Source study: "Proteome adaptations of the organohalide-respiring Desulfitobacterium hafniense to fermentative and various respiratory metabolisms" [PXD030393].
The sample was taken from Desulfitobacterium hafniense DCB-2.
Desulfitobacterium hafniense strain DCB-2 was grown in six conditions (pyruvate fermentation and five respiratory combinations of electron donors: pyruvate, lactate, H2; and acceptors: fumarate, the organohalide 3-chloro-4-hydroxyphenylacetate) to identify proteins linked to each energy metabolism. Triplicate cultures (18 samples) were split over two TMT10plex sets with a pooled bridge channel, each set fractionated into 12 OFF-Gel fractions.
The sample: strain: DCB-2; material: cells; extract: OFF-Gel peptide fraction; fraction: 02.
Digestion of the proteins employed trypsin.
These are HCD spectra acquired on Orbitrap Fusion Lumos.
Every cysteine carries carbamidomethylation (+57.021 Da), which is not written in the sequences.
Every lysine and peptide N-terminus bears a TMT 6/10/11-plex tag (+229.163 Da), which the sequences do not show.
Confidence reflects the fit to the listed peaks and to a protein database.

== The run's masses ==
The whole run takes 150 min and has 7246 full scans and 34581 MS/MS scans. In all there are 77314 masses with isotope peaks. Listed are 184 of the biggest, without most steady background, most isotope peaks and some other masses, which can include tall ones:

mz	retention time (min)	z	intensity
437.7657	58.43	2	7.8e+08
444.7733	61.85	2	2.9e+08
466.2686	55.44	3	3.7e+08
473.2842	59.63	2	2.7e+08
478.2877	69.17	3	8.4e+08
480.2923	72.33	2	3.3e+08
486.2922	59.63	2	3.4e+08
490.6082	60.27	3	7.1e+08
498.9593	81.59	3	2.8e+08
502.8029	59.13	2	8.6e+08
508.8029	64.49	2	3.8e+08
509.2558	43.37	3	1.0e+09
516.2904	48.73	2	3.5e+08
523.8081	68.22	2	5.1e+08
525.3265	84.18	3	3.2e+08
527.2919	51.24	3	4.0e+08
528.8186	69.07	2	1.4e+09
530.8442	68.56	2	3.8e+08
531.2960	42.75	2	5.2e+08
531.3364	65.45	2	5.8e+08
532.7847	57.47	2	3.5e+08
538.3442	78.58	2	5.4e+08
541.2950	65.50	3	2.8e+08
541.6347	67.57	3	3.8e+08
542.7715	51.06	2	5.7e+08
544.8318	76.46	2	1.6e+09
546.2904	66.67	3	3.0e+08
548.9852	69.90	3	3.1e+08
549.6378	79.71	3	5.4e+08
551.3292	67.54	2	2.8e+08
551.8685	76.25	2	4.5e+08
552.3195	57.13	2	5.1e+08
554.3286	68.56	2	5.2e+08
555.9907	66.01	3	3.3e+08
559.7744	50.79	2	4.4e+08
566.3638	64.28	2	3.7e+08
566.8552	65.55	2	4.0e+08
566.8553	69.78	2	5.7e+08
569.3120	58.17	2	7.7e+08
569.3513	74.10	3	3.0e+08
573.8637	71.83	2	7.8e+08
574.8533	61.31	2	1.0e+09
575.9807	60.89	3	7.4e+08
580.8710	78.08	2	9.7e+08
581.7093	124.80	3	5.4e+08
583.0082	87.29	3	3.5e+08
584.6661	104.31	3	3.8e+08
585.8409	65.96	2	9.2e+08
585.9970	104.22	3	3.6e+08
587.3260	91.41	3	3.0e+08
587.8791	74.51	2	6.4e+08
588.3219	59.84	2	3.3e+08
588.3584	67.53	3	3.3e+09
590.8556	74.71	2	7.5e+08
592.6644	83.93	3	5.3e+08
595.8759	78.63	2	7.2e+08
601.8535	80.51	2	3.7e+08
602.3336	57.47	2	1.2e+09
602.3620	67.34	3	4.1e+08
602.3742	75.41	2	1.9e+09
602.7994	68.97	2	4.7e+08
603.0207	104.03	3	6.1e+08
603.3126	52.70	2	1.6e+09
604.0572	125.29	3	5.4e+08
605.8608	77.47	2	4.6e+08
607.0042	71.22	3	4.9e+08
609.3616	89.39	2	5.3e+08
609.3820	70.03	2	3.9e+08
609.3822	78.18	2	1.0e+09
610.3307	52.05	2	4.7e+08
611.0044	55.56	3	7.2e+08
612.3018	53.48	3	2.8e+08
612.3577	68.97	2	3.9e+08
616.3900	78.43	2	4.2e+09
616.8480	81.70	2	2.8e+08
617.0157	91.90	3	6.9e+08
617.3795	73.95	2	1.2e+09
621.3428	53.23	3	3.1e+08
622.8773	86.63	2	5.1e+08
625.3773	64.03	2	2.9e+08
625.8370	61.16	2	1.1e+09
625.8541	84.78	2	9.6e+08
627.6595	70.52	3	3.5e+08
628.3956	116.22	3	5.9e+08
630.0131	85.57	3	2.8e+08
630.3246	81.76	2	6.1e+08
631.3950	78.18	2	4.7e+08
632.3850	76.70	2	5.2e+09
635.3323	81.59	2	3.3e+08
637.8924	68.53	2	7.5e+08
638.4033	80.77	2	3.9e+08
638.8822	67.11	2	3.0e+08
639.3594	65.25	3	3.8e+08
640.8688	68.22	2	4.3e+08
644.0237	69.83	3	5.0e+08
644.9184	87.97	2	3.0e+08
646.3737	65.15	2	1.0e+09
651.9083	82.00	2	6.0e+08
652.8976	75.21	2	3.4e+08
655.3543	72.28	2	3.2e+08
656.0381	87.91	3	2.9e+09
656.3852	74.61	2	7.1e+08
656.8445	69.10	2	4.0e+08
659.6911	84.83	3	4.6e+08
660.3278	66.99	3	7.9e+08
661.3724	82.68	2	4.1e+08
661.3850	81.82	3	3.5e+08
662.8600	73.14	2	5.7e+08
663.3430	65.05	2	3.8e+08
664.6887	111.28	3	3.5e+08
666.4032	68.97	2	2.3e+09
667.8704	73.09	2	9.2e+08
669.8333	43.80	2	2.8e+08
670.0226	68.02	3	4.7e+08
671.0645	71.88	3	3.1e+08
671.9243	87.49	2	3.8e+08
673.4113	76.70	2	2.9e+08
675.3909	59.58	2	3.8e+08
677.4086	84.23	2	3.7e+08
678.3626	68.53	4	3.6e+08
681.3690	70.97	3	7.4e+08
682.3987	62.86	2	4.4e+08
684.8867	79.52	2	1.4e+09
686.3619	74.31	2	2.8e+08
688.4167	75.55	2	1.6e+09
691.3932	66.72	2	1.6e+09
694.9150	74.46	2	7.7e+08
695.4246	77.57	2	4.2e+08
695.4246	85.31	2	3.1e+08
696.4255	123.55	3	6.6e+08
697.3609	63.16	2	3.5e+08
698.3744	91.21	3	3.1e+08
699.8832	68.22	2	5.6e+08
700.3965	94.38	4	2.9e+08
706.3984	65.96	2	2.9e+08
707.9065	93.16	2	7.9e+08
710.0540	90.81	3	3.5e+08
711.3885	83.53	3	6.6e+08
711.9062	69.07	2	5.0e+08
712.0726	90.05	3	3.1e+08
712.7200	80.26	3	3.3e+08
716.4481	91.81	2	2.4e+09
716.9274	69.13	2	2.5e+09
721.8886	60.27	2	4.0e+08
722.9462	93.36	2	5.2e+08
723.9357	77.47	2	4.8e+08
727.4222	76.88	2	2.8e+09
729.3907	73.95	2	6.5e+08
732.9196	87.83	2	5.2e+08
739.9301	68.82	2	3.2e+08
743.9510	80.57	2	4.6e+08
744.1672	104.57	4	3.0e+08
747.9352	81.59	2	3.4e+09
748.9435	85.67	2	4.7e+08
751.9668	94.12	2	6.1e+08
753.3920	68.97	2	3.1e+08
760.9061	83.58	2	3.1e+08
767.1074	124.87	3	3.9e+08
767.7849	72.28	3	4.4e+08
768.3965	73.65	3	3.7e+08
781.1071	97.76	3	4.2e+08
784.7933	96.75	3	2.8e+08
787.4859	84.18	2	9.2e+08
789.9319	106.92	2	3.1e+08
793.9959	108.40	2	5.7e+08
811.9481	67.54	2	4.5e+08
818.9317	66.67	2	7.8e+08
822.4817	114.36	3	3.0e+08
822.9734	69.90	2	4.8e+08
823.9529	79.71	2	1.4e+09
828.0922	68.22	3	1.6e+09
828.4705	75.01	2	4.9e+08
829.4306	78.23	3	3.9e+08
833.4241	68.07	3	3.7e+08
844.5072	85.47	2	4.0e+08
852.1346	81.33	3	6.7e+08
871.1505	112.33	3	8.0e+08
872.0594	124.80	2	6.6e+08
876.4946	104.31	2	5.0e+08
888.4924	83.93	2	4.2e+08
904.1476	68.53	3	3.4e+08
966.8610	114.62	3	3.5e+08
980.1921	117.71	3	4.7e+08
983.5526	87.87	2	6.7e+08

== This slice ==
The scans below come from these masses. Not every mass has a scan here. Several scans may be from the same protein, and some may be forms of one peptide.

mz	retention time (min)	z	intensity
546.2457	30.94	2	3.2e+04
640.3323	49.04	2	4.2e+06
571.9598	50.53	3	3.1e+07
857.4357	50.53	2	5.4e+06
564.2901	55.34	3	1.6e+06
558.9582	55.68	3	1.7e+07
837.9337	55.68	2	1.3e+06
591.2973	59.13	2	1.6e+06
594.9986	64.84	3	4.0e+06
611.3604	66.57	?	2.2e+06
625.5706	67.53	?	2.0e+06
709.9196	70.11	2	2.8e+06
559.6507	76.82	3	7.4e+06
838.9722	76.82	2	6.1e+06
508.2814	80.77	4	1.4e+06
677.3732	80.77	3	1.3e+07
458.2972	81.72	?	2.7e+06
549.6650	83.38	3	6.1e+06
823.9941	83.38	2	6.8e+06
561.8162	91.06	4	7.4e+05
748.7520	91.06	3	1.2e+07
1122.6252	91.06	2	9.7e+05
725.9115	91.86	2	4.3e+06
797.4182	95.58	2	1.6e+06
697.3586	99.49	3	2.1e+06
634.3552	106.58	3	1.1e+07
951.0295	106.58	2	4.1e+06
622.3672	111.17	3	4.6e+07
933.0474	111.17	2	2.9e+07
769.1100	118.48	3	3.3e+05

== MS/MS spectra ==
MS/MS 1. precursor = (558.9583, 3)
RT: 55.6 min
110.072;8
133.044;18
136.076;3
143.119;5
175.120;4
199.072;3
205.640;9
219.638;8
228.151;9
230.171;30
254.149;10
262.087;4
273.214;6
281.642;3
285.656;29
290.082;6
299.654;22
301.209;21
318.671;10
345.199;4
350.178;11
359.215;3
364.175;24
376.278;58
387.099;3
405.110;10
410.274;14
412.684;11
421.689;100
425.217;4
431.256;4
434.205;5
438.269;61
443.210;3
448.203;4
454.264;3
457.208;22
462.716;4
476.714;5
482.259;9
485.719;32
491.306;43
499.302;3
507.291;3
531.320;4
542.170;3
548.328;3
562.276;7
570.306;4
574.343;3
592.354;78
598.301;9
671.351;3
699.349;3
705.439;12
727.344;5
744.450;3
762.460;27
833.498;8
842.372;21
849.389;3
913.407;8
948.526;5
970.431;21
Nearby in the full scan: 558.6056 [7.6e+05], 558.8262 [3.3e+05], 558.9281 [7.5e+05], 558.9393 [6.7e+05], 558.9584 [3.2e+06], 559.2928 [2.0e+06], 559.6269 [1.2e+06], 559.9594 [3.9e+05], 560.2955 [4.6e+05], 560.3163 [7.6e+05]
Fragment assignments: y1+ +K (376.278), y2+ +D (491.306), y3+ +T (592.354), y4+ +L (705.439), y5+ +G (762.460), y6+ +A (833.498), y7+ +D (948.526), b1+ +A (301.209), b2+ +H (438.269), b2++ (219.638), b3+ +C (598.301), b3++ (299.654), b4+ +E (727.344), b4++ (364.175), b5+ +D (842.372), b5++ (421.689), b6+ +A (913.407), b6++ (457.208), b7+ +G (970.431), b7++ (485.719), y3-H2O+ (574.343), y5-H2O+ (744.450), b5-H2O++ (412.684), b6-H2O++ (448.203), b7-H2O++ (476.714), a1+ (273.214), a2+ (410.274), a3+ (570.306), a4+ (699.349), int CE-CO (262.087), int CE (290.082), int CED-H2O (387.099), int CED (405.110), int HCED (542.170), immonium H (110.072), immonium C(cam) (133.044), cleaved tag (230.171)
What it could be: {"AHCEDAGLTDK": "99%"}
From: Putative RNA methylase (Dhaf_3242, B8G1K8)

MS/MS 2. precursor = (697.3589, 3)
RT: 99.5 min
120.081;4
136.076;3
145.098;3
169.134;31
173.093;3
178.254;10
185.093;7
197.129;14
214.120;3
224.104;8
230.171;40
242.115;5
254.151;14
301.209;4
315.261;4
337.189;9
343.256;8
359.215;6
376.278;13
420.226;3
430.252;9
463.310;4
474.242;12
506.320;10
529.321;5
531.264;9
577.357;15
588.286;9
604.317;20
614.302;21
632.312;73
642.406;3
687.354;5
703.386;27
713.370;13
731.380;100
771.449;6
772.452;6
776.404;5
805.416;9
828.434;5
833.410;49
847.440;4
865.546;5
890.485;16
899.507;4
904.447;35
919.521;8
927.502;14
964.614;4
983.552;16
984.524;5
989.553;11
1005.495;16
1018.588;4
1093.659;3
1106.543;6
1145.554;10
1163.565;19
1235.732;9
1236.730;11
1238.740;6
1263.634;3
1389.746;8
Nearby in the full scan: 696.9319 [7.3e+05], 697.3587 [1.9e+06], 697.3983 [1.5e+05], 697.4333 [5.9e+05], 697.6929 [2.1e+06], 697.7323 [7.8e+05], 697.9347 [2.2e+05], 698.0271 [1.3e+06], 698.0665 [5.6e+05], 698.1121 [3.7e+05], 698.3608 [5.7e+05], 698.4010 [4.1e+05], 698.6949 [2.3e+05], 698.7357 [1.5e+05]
Fragment assignments: nothing assigned
What it could be: unknown

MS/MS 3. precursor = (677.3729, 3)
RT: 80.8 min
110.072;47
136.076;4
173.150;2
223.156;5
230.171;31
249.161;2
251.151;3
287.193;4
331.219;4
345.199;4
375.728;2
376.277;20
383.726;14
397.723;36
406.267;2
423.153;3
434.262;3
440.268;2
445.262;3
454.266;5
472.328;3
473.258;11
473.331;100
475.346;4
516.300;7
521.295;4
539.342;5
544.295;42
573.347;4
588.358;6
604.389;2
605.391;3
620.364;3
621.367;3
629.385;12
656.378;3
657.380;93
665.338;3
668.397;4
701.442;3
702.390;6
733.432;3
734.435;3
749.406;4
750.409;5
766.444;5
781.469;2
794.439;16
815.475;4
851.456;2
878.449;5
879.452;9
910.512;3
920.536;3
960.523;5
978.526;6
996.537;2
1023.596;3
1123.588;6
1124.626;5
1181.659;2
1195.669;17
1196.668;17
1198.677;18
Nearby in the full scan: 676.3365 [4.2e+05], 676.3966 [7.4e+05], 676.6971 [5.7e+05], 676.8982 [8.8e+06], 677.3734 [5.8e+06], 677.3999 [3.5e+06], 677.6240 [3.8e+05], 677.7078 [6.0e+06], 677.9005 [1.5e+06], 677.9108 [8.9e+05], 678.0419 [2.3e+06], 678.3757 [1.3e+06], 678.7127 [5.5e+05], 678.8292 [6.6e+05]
Fragment assignments: y1+ +K (376.277), y2+ +P (473.331), y3+ +D (588.358), y4+ +I (701.442), y7+ +GSD (960.523), y8+ +Y (1123.588), b1+ +D (345.199), b2+ +Q (473.258), b3+ +A (544.295), b4+ +L (657.380), b5+ +H (794.439), b5++ (397.723), b6++ +I (454.266), b10++ (665.338), a2+ (445.262), a3+ (516.300), a4+ (629.385), a5+ (766.444), int LH-CO (223.156), int LH (251.151), int YGSD (423.153), immonium H (110.072), immonium Y (136.076), cleaved tag (230.171)
What it could be: {"DQALHIYGSDIDPK": "99%"}
From: Putative RNA methylase (Dhaf_3242, B8G1K8)

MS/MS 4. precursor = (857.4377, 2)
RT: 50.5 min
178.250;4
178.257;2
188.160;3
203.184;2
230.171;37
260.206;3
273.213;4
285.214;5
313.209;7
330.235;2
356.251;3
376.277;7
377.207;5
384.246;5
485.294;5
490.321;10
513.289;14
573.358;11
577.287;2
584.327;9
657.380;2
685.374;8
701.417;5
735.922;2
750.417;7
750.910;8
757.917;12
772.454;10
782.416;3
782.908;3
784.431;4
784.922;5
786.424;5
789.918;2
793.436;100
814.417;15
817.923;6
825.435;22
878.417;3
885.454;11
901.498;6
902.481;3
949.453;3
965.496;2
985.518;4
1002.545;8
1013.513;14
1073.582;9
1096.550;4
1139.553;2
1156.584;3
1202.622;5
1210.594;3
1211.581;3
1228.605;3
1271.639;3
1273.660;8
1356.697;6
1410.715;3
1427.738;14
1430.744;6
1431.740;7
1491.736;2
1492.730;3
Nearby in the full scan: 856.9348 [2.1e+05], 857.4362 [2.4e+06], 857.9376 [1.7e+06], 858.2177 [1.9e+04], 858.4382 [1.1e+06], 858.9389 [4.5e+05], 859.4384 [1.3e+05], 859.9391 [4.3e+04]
Fragment assignments: y1+ +K (376.277), y2+ +N (490.321), y6+ (965.496), b1+ +M[Oxidation] (377.207), b3+ +AE (577.287), b6+ +ATE (878.417), b7+ +A (949.453), y3-CH4SO+ (573.358), y4-CH4SO+ (701.417), y5-CH4SO+ (772.454), y6-CH4SO+ (901.498), y7-CH4SO+ (1002.545), y8-CH4SO+ (1073.582), y9-CH4SO+ (1202.622), y10-CH4SO+ (1273.660), b2-CH4SO+ (384.246), b3-CH4SO+ (513.289), b4-CH4SO+ (584.327), b5-CH4SO+ (685.374), b6-CH4SO+ (814.417), b7-CH4SO+ (885.454), b8-CH4SO+ (1013.513), prec-CH4SO++ (825.435), cleaved tag (230.171)
What it could be: {"M[Oxidation]AEATEAQM[Oxidation]NK": "90%"}
From: ABC transporter related (Dhaf_3134, B8G096)

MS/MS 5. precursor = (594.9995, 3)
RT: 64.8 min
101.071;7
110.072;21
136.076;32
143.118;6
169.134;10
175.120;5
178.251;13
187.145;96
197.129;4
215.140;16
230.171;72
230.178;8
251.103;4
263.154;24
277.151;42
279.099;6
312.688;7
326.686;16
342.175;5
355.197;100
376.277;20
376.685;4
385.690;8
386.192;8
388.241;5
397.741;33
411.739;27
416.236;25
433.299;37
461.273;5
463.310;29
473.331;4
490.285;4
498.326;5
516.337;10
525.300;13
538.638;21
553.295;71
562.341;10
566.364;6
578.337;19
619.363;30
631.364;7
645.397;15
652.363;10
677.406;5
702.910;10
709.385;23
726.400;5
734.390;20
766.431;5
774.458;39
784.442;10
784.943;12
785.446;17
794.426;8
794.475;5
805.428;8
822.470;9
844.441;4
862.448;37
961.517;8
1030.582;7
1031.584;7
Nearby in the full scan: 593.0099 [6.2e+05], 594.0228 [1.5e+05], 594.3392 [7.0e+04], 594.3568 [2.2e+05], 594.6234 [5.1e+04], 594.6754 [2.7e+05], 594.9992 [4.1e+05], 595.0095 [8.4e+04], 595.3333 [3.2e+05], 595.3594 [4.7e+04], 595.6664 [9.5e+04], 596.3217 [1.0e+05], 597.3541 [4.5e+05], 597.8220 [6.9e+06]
Fragment assignments: y1+ +K (376.277), y2+ +G (433.299), y3+ +E (562.341), y4+ +G (619.363), y5+ +N[Deamidated] (734.390), y6+ +A (805.428), y7+ +G (862.448), y8+ +V (961.517), b2+ +GE (416.236), b3+ +H (553.295), b3++ (277.151), b4+ +V (652.363), b4++ (326.686), b5+ +G (709.385), b5++ (355.197), b6+ +L (822.470), b6++ (411.739), b7++ +V (461.273), b9++ +GA (525.300), y7-H2O+ (844.441), b9-H2O+ (1031.584), a2+ (388.241), a6+ (794.475), immonium H (110.072), cleaved tag (230.171)
What it could be: {"GEHVGLVGAN[Deamidated]GEGK": "99%"}
From: ABC transporter related (Dhaf_3134, B8G096)

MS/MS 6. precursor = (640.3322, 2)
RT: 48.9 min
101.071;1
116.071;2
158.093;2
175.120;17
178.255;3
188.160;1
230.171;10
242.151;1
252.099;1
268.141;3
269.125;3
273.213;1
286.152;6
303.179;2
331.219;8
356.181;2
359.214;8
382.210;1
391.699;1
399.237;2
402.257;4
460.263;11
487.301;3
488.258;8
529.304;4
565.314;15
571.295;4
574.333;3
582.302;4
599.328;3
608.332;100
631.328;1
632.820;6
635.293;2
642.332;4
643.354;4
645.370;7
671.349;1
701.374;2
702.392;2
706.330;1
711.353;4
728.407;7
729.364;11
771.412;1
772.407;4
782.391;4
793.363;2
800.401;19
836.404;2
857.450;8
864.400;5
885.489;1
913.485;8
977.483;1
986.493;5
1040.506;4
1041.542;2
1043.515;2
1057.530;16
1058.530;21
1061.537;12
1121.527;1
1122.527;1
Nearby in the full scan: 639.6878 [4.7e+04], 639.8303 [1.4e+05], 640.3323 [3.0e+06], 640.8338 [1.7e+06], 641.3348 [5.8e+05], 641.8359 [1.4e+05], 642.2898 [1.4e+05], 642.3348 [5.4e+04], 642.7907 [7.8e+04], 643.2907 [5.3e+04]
Fragment assignments: y1+ +R (175.120), y2+ +Q (303.179), y4+ +AI (487.301), y5+ +S (574.333), y6+ +A (645.370), b1+ +E (359.214), b2+ +E (488.258), b3+ +M[Oxidation] (635.293), b4+ +A (706.330), b5+ +S (793.363), b6+ +A (864.400), b7+ +I (977.483), y1-NH3+ (158.093), y2-NH3+ (286.152), y3-NH3+ (399.237), y7-CH4SO+ (728.407), y8-CH4SO+ (857.450), b3-CH4SO+ (571.295), b4-CH4SO+ (642.332), b5-CH4SO+ (729.364), b6-CH4SO+ (800.401), b7-CH4SO+ (913.485), b8-CH4SO+ (1041.542), a1+ (331.219), a2+ (460.263), a6+ (836.404), prec-CH4SO++ (608.332), prec-H2O++ (631.328), immonium Q (101.071), cleaved tag (230.171)
What it could be: {"EEM[Oxidation]ASAIQR": "99%"}
From: DUF2164 domain-containing protein (Dhaf_0278, B8G0S7)

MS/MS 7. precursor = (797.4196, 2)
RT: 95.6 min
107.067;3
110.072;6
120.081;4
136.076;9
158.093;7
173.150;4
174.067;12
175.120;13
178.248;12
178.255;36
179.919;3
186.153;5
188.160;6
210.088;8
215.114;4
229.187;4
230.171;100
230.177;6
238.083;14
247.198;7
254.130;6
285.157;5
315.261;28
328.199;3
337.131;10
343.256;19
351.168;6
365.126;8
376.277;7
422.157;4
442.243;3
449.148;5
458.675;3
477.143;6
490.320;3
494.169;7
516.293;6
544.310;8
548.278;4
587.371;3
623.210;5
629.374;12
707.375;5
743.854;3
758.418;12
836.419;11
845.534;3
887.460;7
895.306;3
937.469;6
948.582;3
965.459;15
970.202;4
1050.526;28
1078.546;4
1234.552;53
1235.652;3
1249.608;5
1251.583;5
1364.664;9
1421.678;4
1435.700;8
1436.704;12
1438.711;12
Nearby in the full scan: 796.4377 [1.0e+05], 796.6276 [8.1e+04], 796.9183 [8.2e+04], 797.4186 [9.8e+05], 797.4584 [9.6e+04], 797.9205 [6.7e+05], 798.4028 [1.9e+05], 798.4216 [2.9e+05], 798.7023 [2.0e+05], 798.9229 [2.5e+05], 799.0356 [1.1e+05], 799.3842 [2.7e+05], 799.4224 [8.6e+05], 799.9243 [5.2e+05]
Fragment assignments: y1+ +R (175.120), y4+ +INN (516.293), y5+ +L (629.374), y6+ +E (758.418), b5+ (836.419), b6+ +E (965.459), b7+ +L (1078.546), y1-NH3+ (158.093), a6+ (937.469), cleaved tag (230.171)
What it could be: {"SERM[Oxidation]SELINNR": "50%", "another sequence or form": "50%"}
From: DUF438 domain-containing protein (DSY1536, Q24XB7), if the peptide is right

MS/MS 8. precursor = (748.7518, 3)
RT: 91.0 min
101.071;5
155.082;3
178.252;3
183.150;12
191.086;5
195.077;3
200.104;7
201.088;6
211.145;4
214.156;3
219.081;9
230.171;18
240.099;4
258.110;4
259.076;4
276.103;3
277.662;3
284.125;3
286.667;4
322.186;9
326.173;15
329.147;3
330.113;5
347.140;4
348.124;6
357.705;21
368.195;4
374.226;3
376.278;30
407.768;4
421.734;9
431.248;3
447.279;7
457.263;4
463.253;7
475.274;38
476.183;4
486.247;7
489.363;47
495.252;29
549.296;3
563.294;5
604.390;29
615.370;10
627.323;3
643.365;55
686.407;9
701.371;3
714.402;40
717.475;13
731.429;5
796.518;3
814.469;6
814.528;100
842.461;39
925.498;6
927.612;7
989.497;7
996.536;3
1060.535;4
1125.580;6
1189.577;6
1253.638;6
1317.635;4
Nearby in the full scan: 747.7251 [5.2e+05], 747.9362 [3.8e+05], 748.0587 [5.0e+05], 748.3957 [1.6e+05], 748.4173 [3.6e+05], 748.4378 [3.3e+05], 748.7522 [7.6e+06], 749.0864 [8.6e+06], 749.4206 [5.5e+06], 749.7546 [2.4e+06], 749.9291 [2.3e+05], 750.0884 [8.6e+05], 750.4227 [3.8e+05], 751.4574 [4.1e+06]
Fragment assignments: y1+ +K (376.278), y2+ +I (489.363), y3+ +D (604.390), y4+ +L (717.475), y5+ +P (814.528), y5++ (407.768), y6+ +I (927.612), b2+ +SG (374.226), b3+ +T (475.274), b5+ +PA (643.365), b6+ +A (714.402), b7+ +Q (842.461), b8+ +M[Oxidation] (989.497), b9+ +A (1060.535), b10+ +E (1189.577), b11+ +Q (1317.635), y5-H2O+ (796.518), b3-H2O+ (457.263), b8-CH4SO+ (925.498), b9-CH4SO+ (996.536), b10-CH4SO+ (1125.580), b11-CH4SO+ (1253.638), a3+ (447.279), a5+ (615.370), a6+ (686.407), a7+ (814.469), int IP-CO (183.150), int M[Oxidation]A-CO (191.086), int AQ (200.104), int AE (201.088), int IP (211.145), int M[Oxidation]A (219.081), int EQ-H2O (240.099), int EQ (258.110), int QM[Oxidation] (276.103), int PLD (326.173), int AEQ (329.147), int M[Oxidation]AE-H2O (330.113), int AQM[Oxidation] (347.140), int M[Oxidation]AE (348.124), int PAAQ (368.195), int QM[Oxidation]AE (476.183), immonium Q (101.071), cleaved tag (230.171)
What it could be: {"SGTPAAQM[Oxidation]AEQIPLDIK": "99%"}
From: tRNA-2-methylthio-N(6)-dimethylallyladenosine synthase (miaB, Q24X58)

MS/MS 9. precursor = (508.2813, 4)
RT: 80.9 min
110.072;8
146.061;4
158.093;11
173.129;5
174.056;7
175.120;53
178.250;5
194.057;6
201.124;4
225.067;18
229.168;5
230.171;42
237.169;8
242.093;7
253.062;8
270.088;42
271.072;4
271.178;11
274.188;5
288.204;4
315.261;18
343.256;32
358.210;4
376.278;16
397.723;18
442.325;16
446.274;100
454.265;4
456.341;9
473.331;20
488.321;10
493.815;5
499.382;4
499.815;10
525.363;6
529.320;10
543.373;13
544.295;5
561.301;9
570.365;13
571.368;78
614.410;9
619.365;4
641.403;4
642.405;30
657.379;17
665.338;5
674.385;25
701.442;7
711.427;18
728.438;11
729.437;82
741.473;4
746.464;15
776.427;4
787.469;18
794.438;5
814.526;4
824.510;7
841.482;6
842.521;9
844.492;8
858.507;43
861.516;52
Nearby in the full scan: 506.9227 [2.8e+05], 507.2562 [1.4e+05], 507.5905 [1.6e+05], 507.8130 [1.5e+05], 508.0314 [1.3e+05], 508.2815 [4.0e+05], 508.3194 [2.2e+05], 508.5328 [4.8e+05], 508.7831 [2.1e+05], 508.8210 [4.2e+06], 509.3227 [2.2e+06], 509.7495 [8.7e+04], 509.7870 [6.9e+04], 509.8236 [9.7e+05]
Same neutral mass as scan 3, in a different charge state and at about the same time. Recurring here: that scan's b4+, b5+, b5++, b6++, b10++, y1+, y2+ and y4+.
Fragment assignments: y1+ +K (376.278), y2+ +P (473.331), y2++ (237.169), y4+ +ID (701.442), b3+ +DQA (544.295), b4+ +L (657.379), b5+ +H (794.438), b5++ (397.723), b6++ +I (454.265), b10++ (665.338), b5-H2O+ (776.427), immonium H (110.072), cleaved tag (230.171)
What it could be: {"DQALHIYGSDIDPK": "90%"}
From: Putative RNA methylase (Dhaf_3242, B8G1K8)

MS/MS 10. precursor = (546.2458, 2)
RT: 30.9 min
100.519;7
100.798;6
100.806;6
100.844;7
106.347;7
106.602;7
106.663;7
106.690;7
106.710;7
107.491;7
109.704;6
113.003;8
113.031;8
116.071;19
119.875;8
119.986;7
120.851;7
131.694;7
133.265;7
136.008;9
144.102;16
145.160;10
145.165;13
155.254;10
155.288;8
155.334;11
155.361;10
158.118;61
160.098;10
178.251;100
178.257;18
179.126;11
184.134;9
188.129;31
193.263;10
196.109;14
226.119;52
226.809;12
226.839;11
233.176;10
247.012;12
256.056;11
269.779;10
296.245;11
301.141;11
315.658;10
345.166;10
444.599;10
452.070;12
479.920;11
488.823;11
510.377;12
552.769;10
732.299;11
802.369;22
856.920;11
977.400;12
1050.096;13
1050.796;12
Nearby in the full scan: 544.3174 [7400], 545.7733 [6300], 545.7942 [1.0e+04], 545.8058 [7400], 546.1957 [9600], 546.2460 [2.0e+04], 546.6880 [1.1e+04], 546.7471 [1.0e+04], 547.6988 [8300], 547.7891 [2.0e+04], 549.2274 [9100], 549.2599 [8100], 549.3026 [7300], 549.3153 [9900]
Fragment assignments: nothing assigned
What it could be: unassigned

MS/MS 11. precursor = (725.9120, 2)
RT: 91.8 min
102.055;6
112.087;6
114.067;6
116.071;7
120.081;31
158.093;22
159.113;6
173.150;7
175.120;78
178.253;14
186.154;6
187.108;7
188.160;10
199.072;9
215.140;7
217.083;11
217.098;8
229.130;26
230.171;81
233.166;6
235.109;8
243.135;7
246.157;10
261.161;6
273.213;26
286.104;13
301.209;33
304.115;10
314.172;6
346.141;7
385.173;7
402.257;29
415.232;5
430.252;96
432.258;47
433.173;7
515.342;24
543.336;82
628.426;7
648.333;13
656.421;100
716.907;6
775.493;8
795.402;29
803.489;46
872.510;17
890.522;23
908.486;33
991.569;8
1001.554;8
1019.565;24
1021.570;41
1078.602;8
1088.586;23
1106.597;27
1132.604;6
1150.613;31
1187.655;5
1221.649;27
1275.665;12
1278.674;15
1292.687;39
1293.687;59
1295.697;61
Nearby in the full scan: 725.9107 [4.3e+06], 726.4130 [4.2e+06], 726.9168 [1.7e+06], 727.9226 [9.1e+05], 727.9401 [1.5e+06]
Fragment assignments: y1+ +R (175.120), y2+ +A (246.157), y4+ +SV (432.258), y6+ +SE (648.333), y7+ +F (795.402), y8+ +L (908.486), y9+ +I (1021.570), y10+ +E (1150.613), b1+ +A (301.209), b2+ +E (430.252), b3+ +I (543.336), b4+ +L (656.421), b5+ +F (803.489), b6+ +S (890.522), b7+ +E (1019.565), b8+ +S (1106.597), y1-NH3+ (158.093), y2-NH3+ (229.130), y4-NH3+ (415.232), y10-H2O+ (1132.604), b6-H2O+ (872.510), b7-H2O+ (1001.554), b8-H2O+ (1088.586), b9-H2O+ (1187.655), a1+ (273.213), a2+ (402.257), a3+ (515.342), a4+ (628.426), a5+ (775.493), a7+ (991.569), a8+ (1078.602), prec-H2O++ (716.907), int SV-CO (159.113), int SV (187.108), int SE-H2O (199.072), int EI-CO (215.140), int SE (217.083), int FS-H2O (217.098), int LF-CO (233.166), int FS (235.109), int EI (243.135), int LF (261.161), int SES-H2O (286.104), int SES (304.115), immonium E (102.055), immonium R-NH3 (112.087), immonium F (120.081), cleaved tag (230.171)
What it could be: {"AEILFSESVAR": "99%"}
From: GHMP kinase (Dhaf_1308, B8G246)

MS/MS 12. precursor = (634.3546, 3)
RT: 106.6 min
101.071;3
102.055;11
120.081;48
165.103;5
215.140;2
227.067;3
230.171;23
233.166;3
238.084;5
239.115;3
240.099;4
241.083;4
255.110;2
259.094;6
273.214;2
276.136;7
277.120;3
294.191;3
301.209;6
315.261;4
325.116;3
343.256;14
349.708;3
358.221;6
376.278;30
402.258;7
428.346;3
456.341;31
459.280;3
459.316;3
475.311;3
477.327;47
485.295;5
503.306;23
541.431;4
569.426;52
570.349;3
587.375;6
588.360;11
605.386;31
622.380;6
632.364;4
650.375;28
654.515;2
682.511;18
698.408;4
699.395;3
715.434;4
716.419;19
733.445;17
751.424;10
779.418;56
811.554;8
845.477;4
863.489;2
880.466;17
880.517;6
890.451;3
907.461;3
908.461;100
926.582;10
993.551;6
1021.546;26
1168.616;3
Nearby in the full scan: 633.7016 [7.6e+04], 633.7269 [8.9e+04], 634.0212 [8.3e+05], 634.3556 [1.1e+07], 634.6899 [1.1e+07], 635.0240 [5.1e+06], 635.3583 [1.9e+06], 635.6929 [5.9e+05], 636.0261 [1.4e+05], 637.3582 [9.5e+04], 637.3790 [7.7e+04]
Fragment assignments: y1+ +K (376.278), y2+ +T (477.327), y3+ +Q (605.386), y4+ +Q (733.445), y5+ +F (880.517), b1+ +A (301.209), b2+ +T (402.258), b3+ +T (503.306), b4+ +F (650.375), b5+ +E (779.418), b6+ +E (908.461), b7+ +L (1021.546), b8+ +F (1168.616), y2-H2O+ (459.316), y3-H2O+ (587.375), y3-NH3+ (588.360), y3-H2O++ (294.191), y4-H2O+ (715.434), y4-NH3+ (716.419), y4-H2O++ (358.221), y5-NH3+ (863.489), b3-H2O+ (485.295), b4-H2O+ (632.364), b6-H2O+ (890.451), a1+ (273.214), a3+ (475.311), a4+ (622.380), a5+ (751.424), a6+ (880.466), a7+ (993.551), int EE-H2O (241.083), int EE (259.094), int FQ (276.136), int FE (277.120), immonium Q (101.071), immonium E (102.055), immonium F (120.081), cleaved tag (230.171)
What it could be: {"ATTFEELFQQTK": "99%"}
From: Putative RNA methylase (Dhaf_3242, B8G1K8)

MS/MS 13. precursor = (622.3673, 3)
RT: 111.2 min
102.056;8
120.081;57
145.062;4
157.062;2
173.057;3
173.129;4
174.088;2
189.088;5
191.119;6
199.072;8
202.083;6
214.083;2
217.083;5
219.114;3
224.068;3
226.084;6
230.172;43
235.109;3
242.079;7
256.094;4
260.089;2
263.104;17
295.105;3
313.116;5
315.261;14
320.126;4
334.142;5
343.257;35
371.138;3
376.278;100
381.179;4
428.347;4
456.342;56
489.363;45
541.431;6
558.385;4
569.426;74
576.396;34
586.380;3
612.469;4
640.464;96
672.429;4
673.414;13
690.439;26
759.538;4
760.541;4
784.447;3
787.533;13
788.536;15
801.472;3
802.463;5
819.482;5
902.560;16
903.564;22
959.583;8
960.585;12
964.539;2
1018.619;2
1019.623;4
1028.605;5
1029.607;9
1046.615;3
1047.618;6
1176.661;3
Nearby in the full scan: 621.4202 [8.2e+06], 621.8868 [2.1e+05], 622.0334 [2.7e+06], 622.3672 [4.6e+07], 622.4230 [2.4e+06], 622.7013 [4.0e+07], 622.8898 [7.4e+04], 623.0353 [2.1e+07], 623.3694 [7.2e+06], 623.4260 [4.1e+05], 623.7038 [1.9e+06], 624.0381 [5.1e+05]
Fragment assignments: y1+ +K (376.278), y2+ +L (489.363), y3+ +S (576.396), y4+ +N (690.439), y5+ +E (819.482), b1+ +I (343.257), b2+ +L (456.342), b3+ +L (569.426), b4+ +A (640.464), b5+ +F (787.533), b6+ +D (902.560), b7+ +G (959.583), b8+ +S (1046.615), y3-H2O+ (558.385), y4-H2O+ (672.429), y4-NH3+ (673.414), y5-H2O+ (801.472), y5-NH3+ (802.463), b8-H2O+ (1028.605), a1+ (315.261), a2+ (428.347), a3+ (541.431), a4+ (612.469), a5+ (759.538), a8+ (1018.619), int GS (145.062), int DG (173.057), int NS-CO (174.088), int SE-CO (189.088), int AF-CO (191.119), int SE-H2O (199.072), int NS (202.083), int SE (217.083), int AF (219.114), int FD-CO (235.109), int DGS-H2O (242.079), int DGS (260.089), int FD (263.104), int FDG (320.126), int AFD (334.142), immonium E (102.056), immonium F (120.081), cleaved tag (230.172)
What it could be: {"ILLAFDGSENSLK": "99%"}
From: UspA domain protein (Dhaf_4616, B8FXL6)

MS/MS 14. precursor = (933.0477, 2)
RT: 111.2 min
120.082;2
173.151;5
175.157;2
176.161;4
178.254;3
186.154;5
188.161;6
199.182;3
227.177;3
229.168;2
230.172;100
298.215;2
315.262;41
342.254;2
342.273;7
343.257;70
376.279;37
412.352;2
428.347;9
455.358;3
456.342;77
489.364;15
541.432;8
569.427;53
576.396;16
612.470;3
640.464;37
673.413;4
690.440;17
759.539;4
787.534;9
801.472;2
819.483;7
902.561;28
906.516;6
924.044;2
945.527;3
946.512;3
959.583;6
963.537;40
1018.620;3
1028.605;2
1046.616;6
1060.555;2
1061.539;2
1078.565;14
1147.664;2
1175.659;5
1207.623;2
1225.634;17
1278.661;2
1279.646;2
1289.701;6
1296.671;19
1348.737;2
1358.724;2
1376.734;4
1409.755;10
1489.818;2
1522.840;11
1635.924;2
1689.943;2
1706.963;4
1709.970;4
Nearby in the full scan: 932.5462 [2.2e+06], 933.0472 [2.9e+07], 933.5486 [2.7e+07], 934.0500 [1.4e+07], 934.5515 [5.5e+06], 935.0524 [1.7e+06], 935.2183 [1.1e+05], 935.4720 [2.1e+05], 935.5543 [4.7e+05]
The same neutral mass as scan 13, at another charge and at about the same time. The peaks in common include scan 13's b6+, b7+, b8+, y1+, y2+, y3+, y4+ and y5+.
Fragment assignments: y1+ +K (376.279), y2+ +L (489.364), y3+ +S (576.396), y4+ +N (690.440), y5+ +E (819.483), y6+ +S (906.516), y7+ +G (963.537), y8+ +D (1078.565), y9+ +F (1225.634), y10+ +A (1296.671), y11+ +L (1409.755), y12+ +L (1522.840), b1+ +I (343.257), b2+ +L (456.342), b3+ +L (569.427), b4+ +A (640.464), b5+ +F (787.534), b6+ +D (902.561), b7+ +G (959.583), b8+ +S (1046.616), b9+ +E (1175.659), b10+ +N (1289.701), b11+ +S (1376.734), b12+ +L (1489.818), y4-NH3+ (673.413), y5-H2O+ (801.472), y7-H2O+ (945.527), y7-NH3+ (946.512), y8-H2O+ (1060.555), y8-NH3+ (1061.539), y9-H2O+ (1207.623), y10-H2O+ (1278.661), y10-NH3+ (1279.646), b8-H2O+ (1028.605), b11-H2O+ (1358.724), a1+ (315.262), a2+ (428.347), a3+ (541.432), a4+ (612.470), a5+ (759.539), a8+ (1018.620), a9+ (1147.664), a11+ (1348.737), prec-H2O++ (924.044), int LL-CO (199.182), int LL (227.177), int LLA (298.215), immonium F (120.082), cleaved tag (230.172)
What it could be: {"ILLAFDGSENSLK": "99%"}
From: UspA domain protein (Dhaf_4616, B8FXL6)

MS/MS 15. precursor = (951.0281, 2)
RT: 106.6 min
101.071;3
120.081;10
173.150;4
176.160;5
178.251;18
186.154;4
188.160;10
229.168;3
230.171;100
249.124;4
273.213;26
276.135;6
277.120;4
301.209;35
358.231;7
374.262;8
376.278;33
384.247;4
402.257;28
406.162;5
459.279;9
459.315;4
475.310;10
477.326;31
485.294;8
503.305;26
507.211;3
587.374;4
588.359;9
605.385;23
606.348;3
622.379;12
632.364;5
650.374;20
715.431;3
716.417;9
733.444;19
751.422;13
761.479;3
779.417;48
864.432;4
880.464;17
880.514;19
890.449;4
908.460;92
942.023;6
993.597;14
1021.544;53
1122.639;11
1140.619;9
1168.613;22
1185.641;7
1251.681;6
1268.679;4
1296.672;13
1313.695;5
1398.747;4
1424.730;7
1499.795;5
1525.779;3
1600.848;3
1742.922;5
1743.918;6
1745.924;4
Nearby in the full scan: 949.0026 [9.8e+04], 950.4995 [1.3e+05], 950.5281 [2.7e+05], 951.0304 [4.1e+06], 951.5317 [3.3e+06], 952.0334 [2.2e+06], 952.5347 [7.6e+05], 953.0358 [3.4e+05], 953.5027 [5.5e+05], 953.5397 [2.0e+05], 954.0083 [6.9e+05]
Same neutral mass as scan 12, at another charge and at about the same time. Recurring here: that scan's b6+, b7+, b8+, y1+, y2+, y3+, y4+ and y5+.
Fragment assignments: y1+ +K (376.278), y2+ +T (477.326), y3+ +Q (605.385), y4+ +Q (733.444), y5+ +F (880.514), y6+ +L (993.597), y7+ +E (1122.639), y8+ +E (1251.681), y9+ +F (1398.747), y10+ +T (1499.795), y11+ +T (1600.848), b1+ +A (301.209), b2+ +T (402.257), b3+ +T (503.305), b4+ +F (650.374), b5+ +E (779.417), b6+ +E (908.460), b7+ +L (1021.544), b8+ +F (1168.613), b9+ +Q (1296.672), b10+ +Q (1424.730), b11+ +T (1525.779), y2-H2O+ (459.315), y3-H2O+ (587.374), y3-NH3+ (588.359), y4-H2O+ (715.431), y4-NH3+ (716.417), b2-H2O+ (384.247), b3-H2O+ (485.294), b4-H2O+ (632.364), b6-H2O+ (890.449), a1+ (273.213), a2+ (374.262), a3+ (475.310), a4+ (622.379), a5+ (751.422), a6+ (880.464), a8+ (1140.619), a9+ (1268.679), prec-H2O++ (942.023), int TF (249.124), int FQ (276.135), int FE (277.120), int FEE (406.162), int TFEE (507.211), immonium Q (101.071), immonium F (120.081), cleaved tag (230.171)
What it could be: {"ATTFEELFQQTK": "99%"}
From: Putative RNA methylase (Dhaf_3242, B8G1K8)

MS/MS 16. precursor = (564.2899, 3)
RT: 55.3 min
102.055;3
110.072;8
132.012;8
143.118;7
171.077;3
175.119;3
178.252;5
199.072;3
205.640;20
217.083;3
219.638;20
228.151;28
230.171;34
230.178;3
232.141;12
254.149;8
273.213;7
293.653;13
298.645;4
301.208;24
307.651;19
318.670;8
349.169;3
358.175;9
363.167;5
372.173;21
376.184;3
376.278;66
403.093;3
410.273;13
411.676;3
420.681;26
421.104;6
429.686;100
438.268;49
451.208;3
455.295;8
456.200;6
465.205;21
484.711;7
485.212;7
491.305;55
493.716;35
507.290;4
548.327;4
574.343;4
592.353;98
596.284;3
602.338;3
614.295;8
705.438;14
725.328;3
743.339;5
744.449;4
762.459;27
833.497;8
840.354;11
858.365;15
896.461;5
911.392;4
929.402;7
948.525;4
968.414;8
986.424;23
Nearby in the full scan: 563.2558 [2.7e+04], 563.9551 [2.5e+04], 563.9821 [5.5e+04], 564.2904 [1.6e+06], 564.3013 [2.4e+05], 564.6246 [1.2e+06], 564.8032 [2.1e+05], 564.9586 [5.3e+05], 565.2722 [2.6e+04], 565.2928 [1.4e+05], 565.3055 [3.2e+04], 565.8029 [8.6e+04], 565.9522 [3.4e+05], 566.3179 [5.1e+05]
Compared with scan 1, this peptide measures about 15.99 Da heavier. Recurring here: scan 1's b1+, y1+, y2+, y3+, y4+, y5+, y6+ and y7+. Shifted by that mass, divided by the ion's charge: scan 1's b3+ to 614.295, b3++ to 307.651, b4+ to 743.339, b4++ to 372.173, b5+ to 858.365.
Fragment assignments: y1+ +K (376.278), y2+ +D (491.305), y3+ +T (592.353), y4+ +L (705.438), y5+ +G (762.459), y6+ +A (833.497), y7+ +D (948.525), b1+ +A (301.208), b3+ +H[Oxidation]C (614.295), b3++ (307.651), b4+ +E (743.339), b4++ (372.173), b5+ +D (858.365), b5++ (429.686), b6+ +A (929.402), b6++ (465.205), b7+ +G (986.424), b7++ (493.716), y3-H2O+ (574.343), y5-H2O+ (744.449), b3-H2O+ (596.284), b3-H2O++ (298.645), b4-H2O+ (725.328), b4-H2O++ (363.167), b5-H2O+ (840.354), b5-H2O++ (420.681), b6-H2O+ (911.392), b6-H2O++ (456.200), b7-H2O+ (968.414), b7-H2O++ (484.711), a1+ (273.213), int TD-H2O (199.072), int TD (217.083), immonium E (102.055), immonium H (110.072), cleaved tag (230.171), b7-H2O++ iso1 (485.212)
What it could be: {"AH[Oxidation]CEDAGLTDK": "75%", "another sequence or form": "25%"}
From: Putative RNA methylase (Dhaf_3242, B8G1K8), if the peptide is right

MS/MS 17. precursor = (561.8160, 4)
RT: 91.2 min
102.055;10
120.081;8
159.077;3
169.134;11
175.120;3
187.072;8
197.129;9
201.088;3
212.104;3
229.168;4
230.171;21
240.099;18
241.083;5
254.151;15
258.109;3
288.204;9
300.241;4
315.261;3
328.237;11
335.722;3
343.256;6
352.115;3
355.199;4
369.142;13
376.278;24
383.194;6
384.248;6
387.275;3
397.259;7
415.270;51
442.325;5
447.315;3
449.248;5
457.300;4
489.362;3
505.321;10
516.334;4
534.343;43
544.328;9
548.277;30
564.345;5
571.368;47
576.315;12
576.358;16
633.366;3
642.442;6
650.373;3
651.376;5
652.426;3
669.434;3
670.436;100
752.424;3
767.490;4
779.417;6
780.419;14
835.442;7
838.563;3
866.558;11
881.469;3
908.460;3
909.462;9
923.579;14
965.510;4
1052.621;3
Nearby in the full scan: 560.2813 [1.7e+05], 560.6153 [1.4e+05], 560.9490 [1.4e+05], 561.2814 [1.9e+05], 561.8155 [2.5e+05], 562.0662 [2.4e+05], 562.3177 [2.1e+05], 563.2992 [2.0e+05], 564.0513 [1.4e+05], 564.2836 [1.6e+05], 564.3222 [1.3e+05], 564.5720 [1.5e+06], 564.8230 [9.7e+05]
Fragment assignments: y1+ +K (376.278), y2+ +I (489.362), immonium E (102.055), cleaved tag (230.171)
What it could be: {"SGTPAAQM[Oxidation]AEQIPLDIK": "50%", "another sequence or form": "50%"}
From: tRNA-2-methylthio-N(6)-dimethylallyladenosine synthase (miaB, Q24X58), if the peptide is right

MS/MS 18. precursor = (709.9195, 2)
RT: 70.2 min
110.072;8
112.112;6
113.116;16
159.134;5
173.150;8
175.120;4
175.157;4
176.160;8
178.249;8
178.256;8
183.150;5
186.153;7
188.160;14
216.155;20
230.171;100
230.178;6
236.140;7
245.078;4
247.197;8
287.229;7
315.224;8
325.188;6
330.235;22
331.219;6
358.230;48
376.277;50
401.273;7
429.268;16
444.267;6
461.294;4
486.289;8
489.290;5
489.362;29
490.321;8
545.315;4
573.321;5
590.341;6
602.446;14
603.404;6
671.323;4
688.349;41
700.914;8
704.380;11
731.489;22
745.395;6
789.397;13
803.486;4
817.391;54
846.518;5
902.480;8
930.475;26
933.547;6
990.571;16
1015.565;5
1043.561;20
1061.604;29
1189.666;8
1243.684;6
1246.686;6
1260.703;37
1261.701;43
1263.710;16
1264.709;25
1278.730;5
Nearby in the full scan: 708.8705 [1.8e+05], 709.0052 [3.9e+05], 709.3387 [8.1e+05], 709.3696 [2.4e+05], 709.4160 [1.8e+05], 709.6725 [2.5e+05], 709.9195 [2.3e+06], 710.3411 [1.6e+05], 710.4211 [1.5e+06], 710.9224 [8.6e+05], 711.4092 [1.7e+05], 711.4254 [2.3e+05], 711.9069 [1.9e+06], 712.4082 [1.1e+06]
Fragment assignments: y1+ +K (376.277), y2+ +L (489.362), y3+ +I (602.446), y4+ +E (731.489), y5+ +D (846.518), y6+ +S (933.547), y7+ +G (990.571), y8+ +A (1061.604), b1+ +Q (358.230), b2+ +A (429.268), b3+ +G (486.289), b4+ +S (573.321), b5+ +D (688.349), b6+ +E (817.391), b7+ +I (930.475), b8+ +L (1043.561), b5-NH3+ (671.323), a1+ (330.235), a2+ (401.273), a6+ (789.397), a7+ (902.480), a8+ (1015.565), prec-H2O++ (700.914), int DE (245.078), cleaved tag (230.171)
What it could be: {"QAGSDEILK": "99%"}
From: tRNA-2-methylthio-N(6)-dimethylallyladenosine synthase (miaB, Q24X58)

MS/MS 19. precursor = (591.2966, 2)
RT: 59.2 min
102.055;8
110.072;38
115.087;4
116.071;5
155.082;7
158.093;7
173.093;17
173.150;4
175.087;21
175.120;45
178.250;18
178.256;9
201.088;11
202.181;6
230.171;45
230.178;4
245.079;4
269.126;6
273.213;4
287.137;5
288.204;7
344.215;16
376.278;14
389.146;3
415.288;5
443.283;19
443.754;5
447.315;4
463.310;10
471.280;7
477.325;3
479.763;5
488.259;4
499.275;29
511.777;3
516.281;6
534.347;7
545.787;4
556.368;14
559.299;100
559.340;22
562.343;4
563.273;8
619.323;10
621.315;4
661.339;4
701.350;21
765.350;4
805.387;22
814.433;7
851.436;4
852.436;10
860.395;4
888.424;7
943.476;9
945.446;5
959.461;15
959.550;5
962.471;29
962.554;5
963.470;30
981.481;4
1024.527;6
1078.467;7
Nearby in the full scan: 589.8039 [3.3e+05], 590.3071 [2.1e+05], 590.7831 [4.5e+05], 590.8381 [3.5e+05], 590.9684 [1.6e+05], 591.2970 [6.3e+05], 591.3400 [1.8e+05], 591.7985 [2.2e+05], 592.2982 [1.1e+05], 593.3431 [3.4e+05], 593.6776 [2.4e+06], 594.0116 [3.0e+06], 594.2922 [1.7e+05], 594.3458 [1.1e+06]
Fragment assignments: nothing assigned
What it could be: unassigned

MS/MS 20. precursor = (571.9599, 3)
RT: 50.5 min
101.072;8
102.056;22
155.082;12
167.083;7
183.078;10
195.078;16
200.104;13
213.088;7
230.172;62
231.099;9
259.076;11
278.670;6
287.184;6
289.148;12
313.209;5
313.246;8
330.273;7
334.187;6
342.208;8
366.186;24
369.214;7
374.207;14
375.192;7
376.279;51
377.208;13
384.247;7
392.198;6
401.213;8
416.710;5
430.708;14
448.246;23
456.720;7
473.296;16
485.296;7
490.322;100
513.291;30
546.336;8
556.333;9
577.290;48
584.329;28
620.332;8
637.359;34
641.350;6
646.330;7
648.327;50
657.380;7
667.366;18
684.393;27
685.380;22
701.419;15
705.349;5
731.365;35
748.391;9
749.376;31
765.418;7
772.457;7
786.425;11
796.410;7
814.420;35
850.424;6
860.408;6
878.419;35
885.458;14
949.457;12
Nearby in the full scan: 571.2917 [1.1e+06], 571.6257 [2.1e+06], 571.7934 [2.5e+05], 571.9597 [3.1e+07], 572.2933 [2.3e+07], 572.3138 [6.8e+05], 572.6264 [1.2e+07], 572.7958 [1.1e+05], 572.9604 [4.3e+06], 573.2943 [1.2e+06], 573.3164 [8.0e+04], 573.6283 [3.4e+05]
The same neutral mass as scan 4, at another charge and at about the same time. Shared peaks include scan 4's b1+, b3+, b6+, b7+, y1+ and y2+.
Fragment assignments: y1+ +K (376.279), y2+ +N (490.322), y3+ +M[Oxidation] (637.359), y4+ +Q (765.418), b1+ +M[Oxidation] (377.208), b2+ +A (448.246), b3+ +E (577.290), b4+ +A (648.327), b5+ +T (749.376), b6+ +E (878.419), b7+ +A (949.457), y2-NH3+ (473.296), y3-NH3+ (620.332), y4-CH4SO+ (701.419), y4-NH3+ (748.391), y5-CH4SO+ (772.457), b2-CH4SO+ (384.247), b3-CH4SO+ (513.291), b4-CH4SO+ (584.329), b5-CH4SO+ (685.380), b5-H2O+ (731.365), b6-CH4SO+ (814.420), b6-H2O+ (860.408), b7-CH4SO+ (885.458), a6+ (850.424), int AQ (200.104), int TE-H2O (213.088), int TE (231.099), immonium Q (101.072), immonium E (102.056), cleaved tag (230.172)
What it could be: {"M[Oxidation]AEATEAQM[Oxidation]NK": "99%"}
From: ABC transporter related (Dhaf_3134, B8G096)

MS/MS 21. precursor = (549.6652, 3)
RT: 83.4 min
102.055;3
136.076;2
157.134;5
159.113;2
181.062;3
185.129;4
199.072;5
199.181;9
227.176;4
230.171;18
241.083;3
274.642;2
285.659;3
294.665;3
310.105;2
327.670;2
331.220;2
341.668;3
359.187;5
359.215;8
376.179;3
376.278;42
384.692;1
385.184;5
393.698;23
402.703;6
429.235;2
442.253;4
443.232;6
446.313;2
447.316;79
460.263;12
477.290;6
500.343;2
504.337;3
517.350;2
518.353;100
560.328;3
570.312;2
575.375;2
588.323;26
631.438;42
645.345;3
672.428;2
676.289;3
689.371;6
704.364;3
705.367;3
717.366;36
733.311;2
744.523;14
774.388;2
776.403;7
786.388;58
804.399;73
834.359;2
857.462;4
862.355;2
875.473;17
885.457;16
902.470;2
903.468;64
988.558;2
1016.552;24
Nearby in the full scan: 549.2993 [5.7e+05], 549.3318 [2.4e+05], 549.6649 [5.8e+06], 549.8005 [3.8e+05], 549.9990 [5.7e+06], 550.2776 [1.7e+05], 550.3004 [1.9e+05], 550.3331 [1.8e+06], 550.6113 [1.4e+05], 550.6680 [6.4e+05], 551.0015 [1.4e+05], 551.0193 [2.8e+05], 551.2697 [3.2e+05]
Fragment assignments: y1+ +K (376.278), y2+ +A (447.316), y3+ +A (518.353), y4+ +L (631.438), y5+ +L (744.523), b1+ +E (359.215), b2+ +T (460.263), b3+ +Q (588.323), b4+ +E (717.366), b5+ +S (804.399), b6+ +V (903.468), b7+ +L (1016.552), y3-H2O+ (500.343), b2-H2O+ (442.253), b3-H2O+ (570.312), b5-H2O+ (786.388), b6-H2O+ (885.457), a1+ (331.220), a3+ (560.328), a4+ (689.371), a5+ (776.403), a6+ (875.473), a7+ (988.558), int LA-CO (157.134), int LA (185.129), int LL-CO (199.181), int LL (227.176), int ESVL (429.235), immonium E (102.055), cleaved tag (230.171)
What it could be: {"ETQESVLLAAK": "99%"}
From: tRNA-2-methylthio-N(6)-dimethylallyladenosine synthase (miaB, Q24X58)

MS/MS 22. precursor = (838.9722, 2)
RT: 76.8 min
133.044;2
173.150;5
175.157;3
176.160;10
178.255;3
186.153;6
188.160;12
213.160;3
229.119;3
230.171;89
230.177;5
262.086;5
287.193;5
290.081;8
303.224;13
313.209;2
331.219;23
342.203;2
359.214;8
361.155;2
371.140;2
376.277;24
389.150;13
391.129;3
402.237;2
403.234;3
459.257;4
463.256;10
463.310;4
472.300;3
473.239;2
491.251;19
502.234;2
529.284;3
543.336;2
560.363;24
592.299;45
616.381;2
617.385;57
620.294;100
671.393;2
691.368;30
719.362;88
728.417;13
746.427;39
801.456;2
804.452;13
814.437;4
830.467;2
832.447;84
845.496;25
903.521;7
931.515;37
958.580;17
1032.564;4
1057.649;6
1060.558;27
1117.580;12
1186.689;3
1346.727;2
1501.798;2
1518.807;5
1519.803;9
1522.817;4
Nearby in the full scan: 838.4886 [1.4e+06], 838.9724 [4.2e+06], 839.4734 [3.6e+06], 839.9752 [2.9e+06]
Fragment assignments: y1+ +K (376.277), y2+ +S (463.310), y3+ +P (560.363), y4+ +G (617.385), y5+ +E (746.427), y6+ +V (845.496), y7+ +L (958.580), y8+ +V (1057.649), y9+ +E (1186.689), y10+ +C (1346.727), b1+ +T (331.219), b2+ +C (491.251), b3+ +E (620.294), b4+ +V (719.362), b5+ +L (832.447), b6+ +V (931.515), b7+ +E (1060.558), b8+ +G (1117.580), y3-NH3+ (543.336), y5-H2O+ (728.417), b2-H2O+ (473.239), b5-H2O+ (814.437), a1+ (303.224), a2+ (463.256), a3+ (592.299), a4+ (691.368), a5+ (804.452), a6+ (903.521), a7+ (1032.564), int VL (213.160), int EV (229.119), int CE-CO (262.086), int CE (290.081), int EVL (342.203), int CEV-H2O (371.140), int CEV (389.150), int CEVL (502.234), immonium C(cam) (133.044), cleaved tag (230.171)
What it could be: {"TCEVLVEGPSK": "99%"}
From: tRNA-2-methylthio-N(6)-dimethylallyladenosine synthase (miaB, Q24X58)

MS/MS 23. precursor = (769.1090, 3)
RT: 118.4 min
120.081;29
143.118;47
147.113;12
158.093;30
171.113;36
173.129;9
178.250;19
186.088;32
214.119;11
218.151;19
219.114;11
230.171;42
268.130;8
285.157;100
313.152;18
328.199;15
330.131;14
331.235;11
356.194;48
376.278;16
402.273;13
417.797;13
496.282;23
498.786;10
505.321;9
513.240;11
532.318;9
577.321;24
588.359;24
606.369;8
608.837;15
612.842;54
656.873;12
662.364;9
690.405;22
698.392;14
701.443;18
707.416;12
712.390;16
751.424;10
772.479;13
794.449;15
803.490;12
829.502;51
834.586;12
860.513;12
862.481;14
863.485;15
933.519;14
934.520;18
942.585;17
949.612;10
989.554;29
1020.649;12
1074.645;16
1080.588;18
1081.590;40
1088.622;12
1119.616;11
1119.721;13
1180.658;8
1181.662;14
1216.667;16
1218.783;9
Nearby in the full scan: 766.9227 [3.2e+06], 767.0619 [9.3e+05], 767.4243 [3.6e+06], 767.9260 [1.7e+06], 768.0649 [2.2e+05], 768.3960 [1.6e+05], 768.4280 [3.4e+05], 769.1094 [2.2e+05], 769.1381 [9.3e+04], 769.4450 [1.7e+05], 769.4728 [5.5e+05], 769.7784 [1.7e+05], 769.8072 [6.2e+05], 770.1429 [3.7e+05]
Fragment assignments: y1+ +K (376.278), y2+ +E (505.321), y3+ +T (606.369), y4+ +T (707.416), y5+ +S (794.449), y8+ +PDL (1119.616), y9+ +P (1216.667), y9++ (608.837), b4+ (588.359), b5+ +L (701.443), b6+ +A (772.479), b7+ +G (829.502), b8+ +I (942.585), immonium F (120.081), cleaved tag (230.171)
What it could be: {"SGTLLAGIFPPDLSTTEK": "99%"}
From: GHMP kinase (Dhaf_1308, B8G246)

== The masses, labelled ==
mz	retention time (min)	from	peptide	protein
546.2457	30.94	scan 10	unassigned	-
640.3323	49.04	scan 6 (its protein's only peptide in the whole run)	EEM[Oxidation]ASAIQR	DUF2164 domain-containing protein (B8G0S7) (rests on one peptide)
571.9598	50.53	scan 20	M[Oxidation]AEATEAQM[Oxidation]NK	ABC transporter related (B8G096)
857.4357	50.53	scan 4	M[Oxidation]AEATEAQM[Oxidation]NK	ABC transporter related (B8G096)
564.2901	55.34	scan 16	AH[Oxidation]CEDAGLTDK (uncertain)	Putative RNA methylase (B8G1K8), if the peptide is right
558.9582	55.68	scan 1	AHCEDAGLTDK	Putative RNA methylase (B8G1K8)
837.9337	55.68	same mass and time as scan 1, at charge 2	AHCEDAGLTDK	Putative RNA methylase (B8G1K8)
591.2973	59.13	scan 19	unassigned	-
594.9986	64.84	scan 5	GEHVGLVGAN[Deamidated]GEGK	ABC transporter related (B8G096)
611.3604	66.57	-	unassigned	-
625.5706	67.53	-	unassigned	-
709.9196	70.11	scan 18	QAGSDEILK	miaB
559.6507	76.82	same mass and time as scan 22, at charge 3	TCEVLVEGPSK	miaB
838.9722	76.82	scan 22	TCEVLVEGPSK	miaB
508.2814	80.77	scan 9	DQALHIYGSDIDPK	Putative RNA methylase (B8G1K8)
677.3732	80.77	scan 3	DQALHIYGSDIDPK	Putative RNA methylase (B8G1K8)
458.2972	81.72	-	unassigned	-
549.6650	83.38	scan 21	ETQESVLLAAK	miaB
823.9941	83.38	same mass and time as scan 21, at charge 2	ETQESVLLAAK	miaB
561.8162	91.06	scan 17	SGTPAAQM[Oxidation]AEQIPLDIK (only a guess)	miaB, if the peptide is right
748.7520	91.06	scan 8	SGTPAAQM[Oxidation]AEQIPLDIK	miaB
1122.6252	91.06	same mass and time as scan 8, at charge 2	SGTPAAQM[Oxidation]AEQIPLDIK	miaB
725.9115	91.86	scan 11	AEILFSESVAR	GHMP kinase (B8G246)
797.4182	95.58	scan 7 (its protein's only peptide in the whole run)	SERM[Oxidation]SELINNR (uncertain)	DUF438 domain-containing protein (Q24XB7), if the peptide is right (rests on one peptide)
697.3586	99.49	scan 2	unassigned	-
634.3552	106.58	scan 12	ATTFEELFQQTK	Putative RNA methylase (B8G1K8)
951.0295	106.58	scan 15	ATTFEELFQQTK	Putative RNA methylase (B8G1K8)
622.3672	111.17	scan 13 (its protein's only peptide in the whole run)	ILLAFDGSENSLK	UspA domain protein (B8FXL6) (rests on one peptide)
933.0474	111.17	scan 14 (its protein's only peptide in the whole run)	ILLAFDGSENSLK	UspA domain protein (B8FXL6) (rests on one peptide)
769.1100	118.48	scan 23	SGTLLAGIFPPDLSTTEK	GHMP kinase (B8G246)

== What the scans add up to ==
- Scans 1, 3, 9, 12 and 15: 3 peptides of Putative RNA methylase (Dhaf_3242, B8G1K8). These scans cover residues 68-79, 250-263 and 270-280 of its 382 residues. Scan 16 may belong here too.
- Scans 4, 5 and 20: 2 peptides of ABC transporter related (Dhaf_3134, B8G096). These scans cover residues 29-42 and 108-118 of its 518 residues.
- Scans 8, 18, 21 and 22: 4 peptides of tRNA-2-methylthio-N(6)-dimethylallyladenosine synthase (miaB, Q24X58). These scans cover residues 139-149, 270-278, 345-361 and 387-397 of its 447 residues. Scan 17 may belong here too.
- Scans 11 and 23: 2 peptides of GHMP kinase (Dhaf_1308, B8G246). These scans cover residues 40-50 and 262-279 of its 329 residues.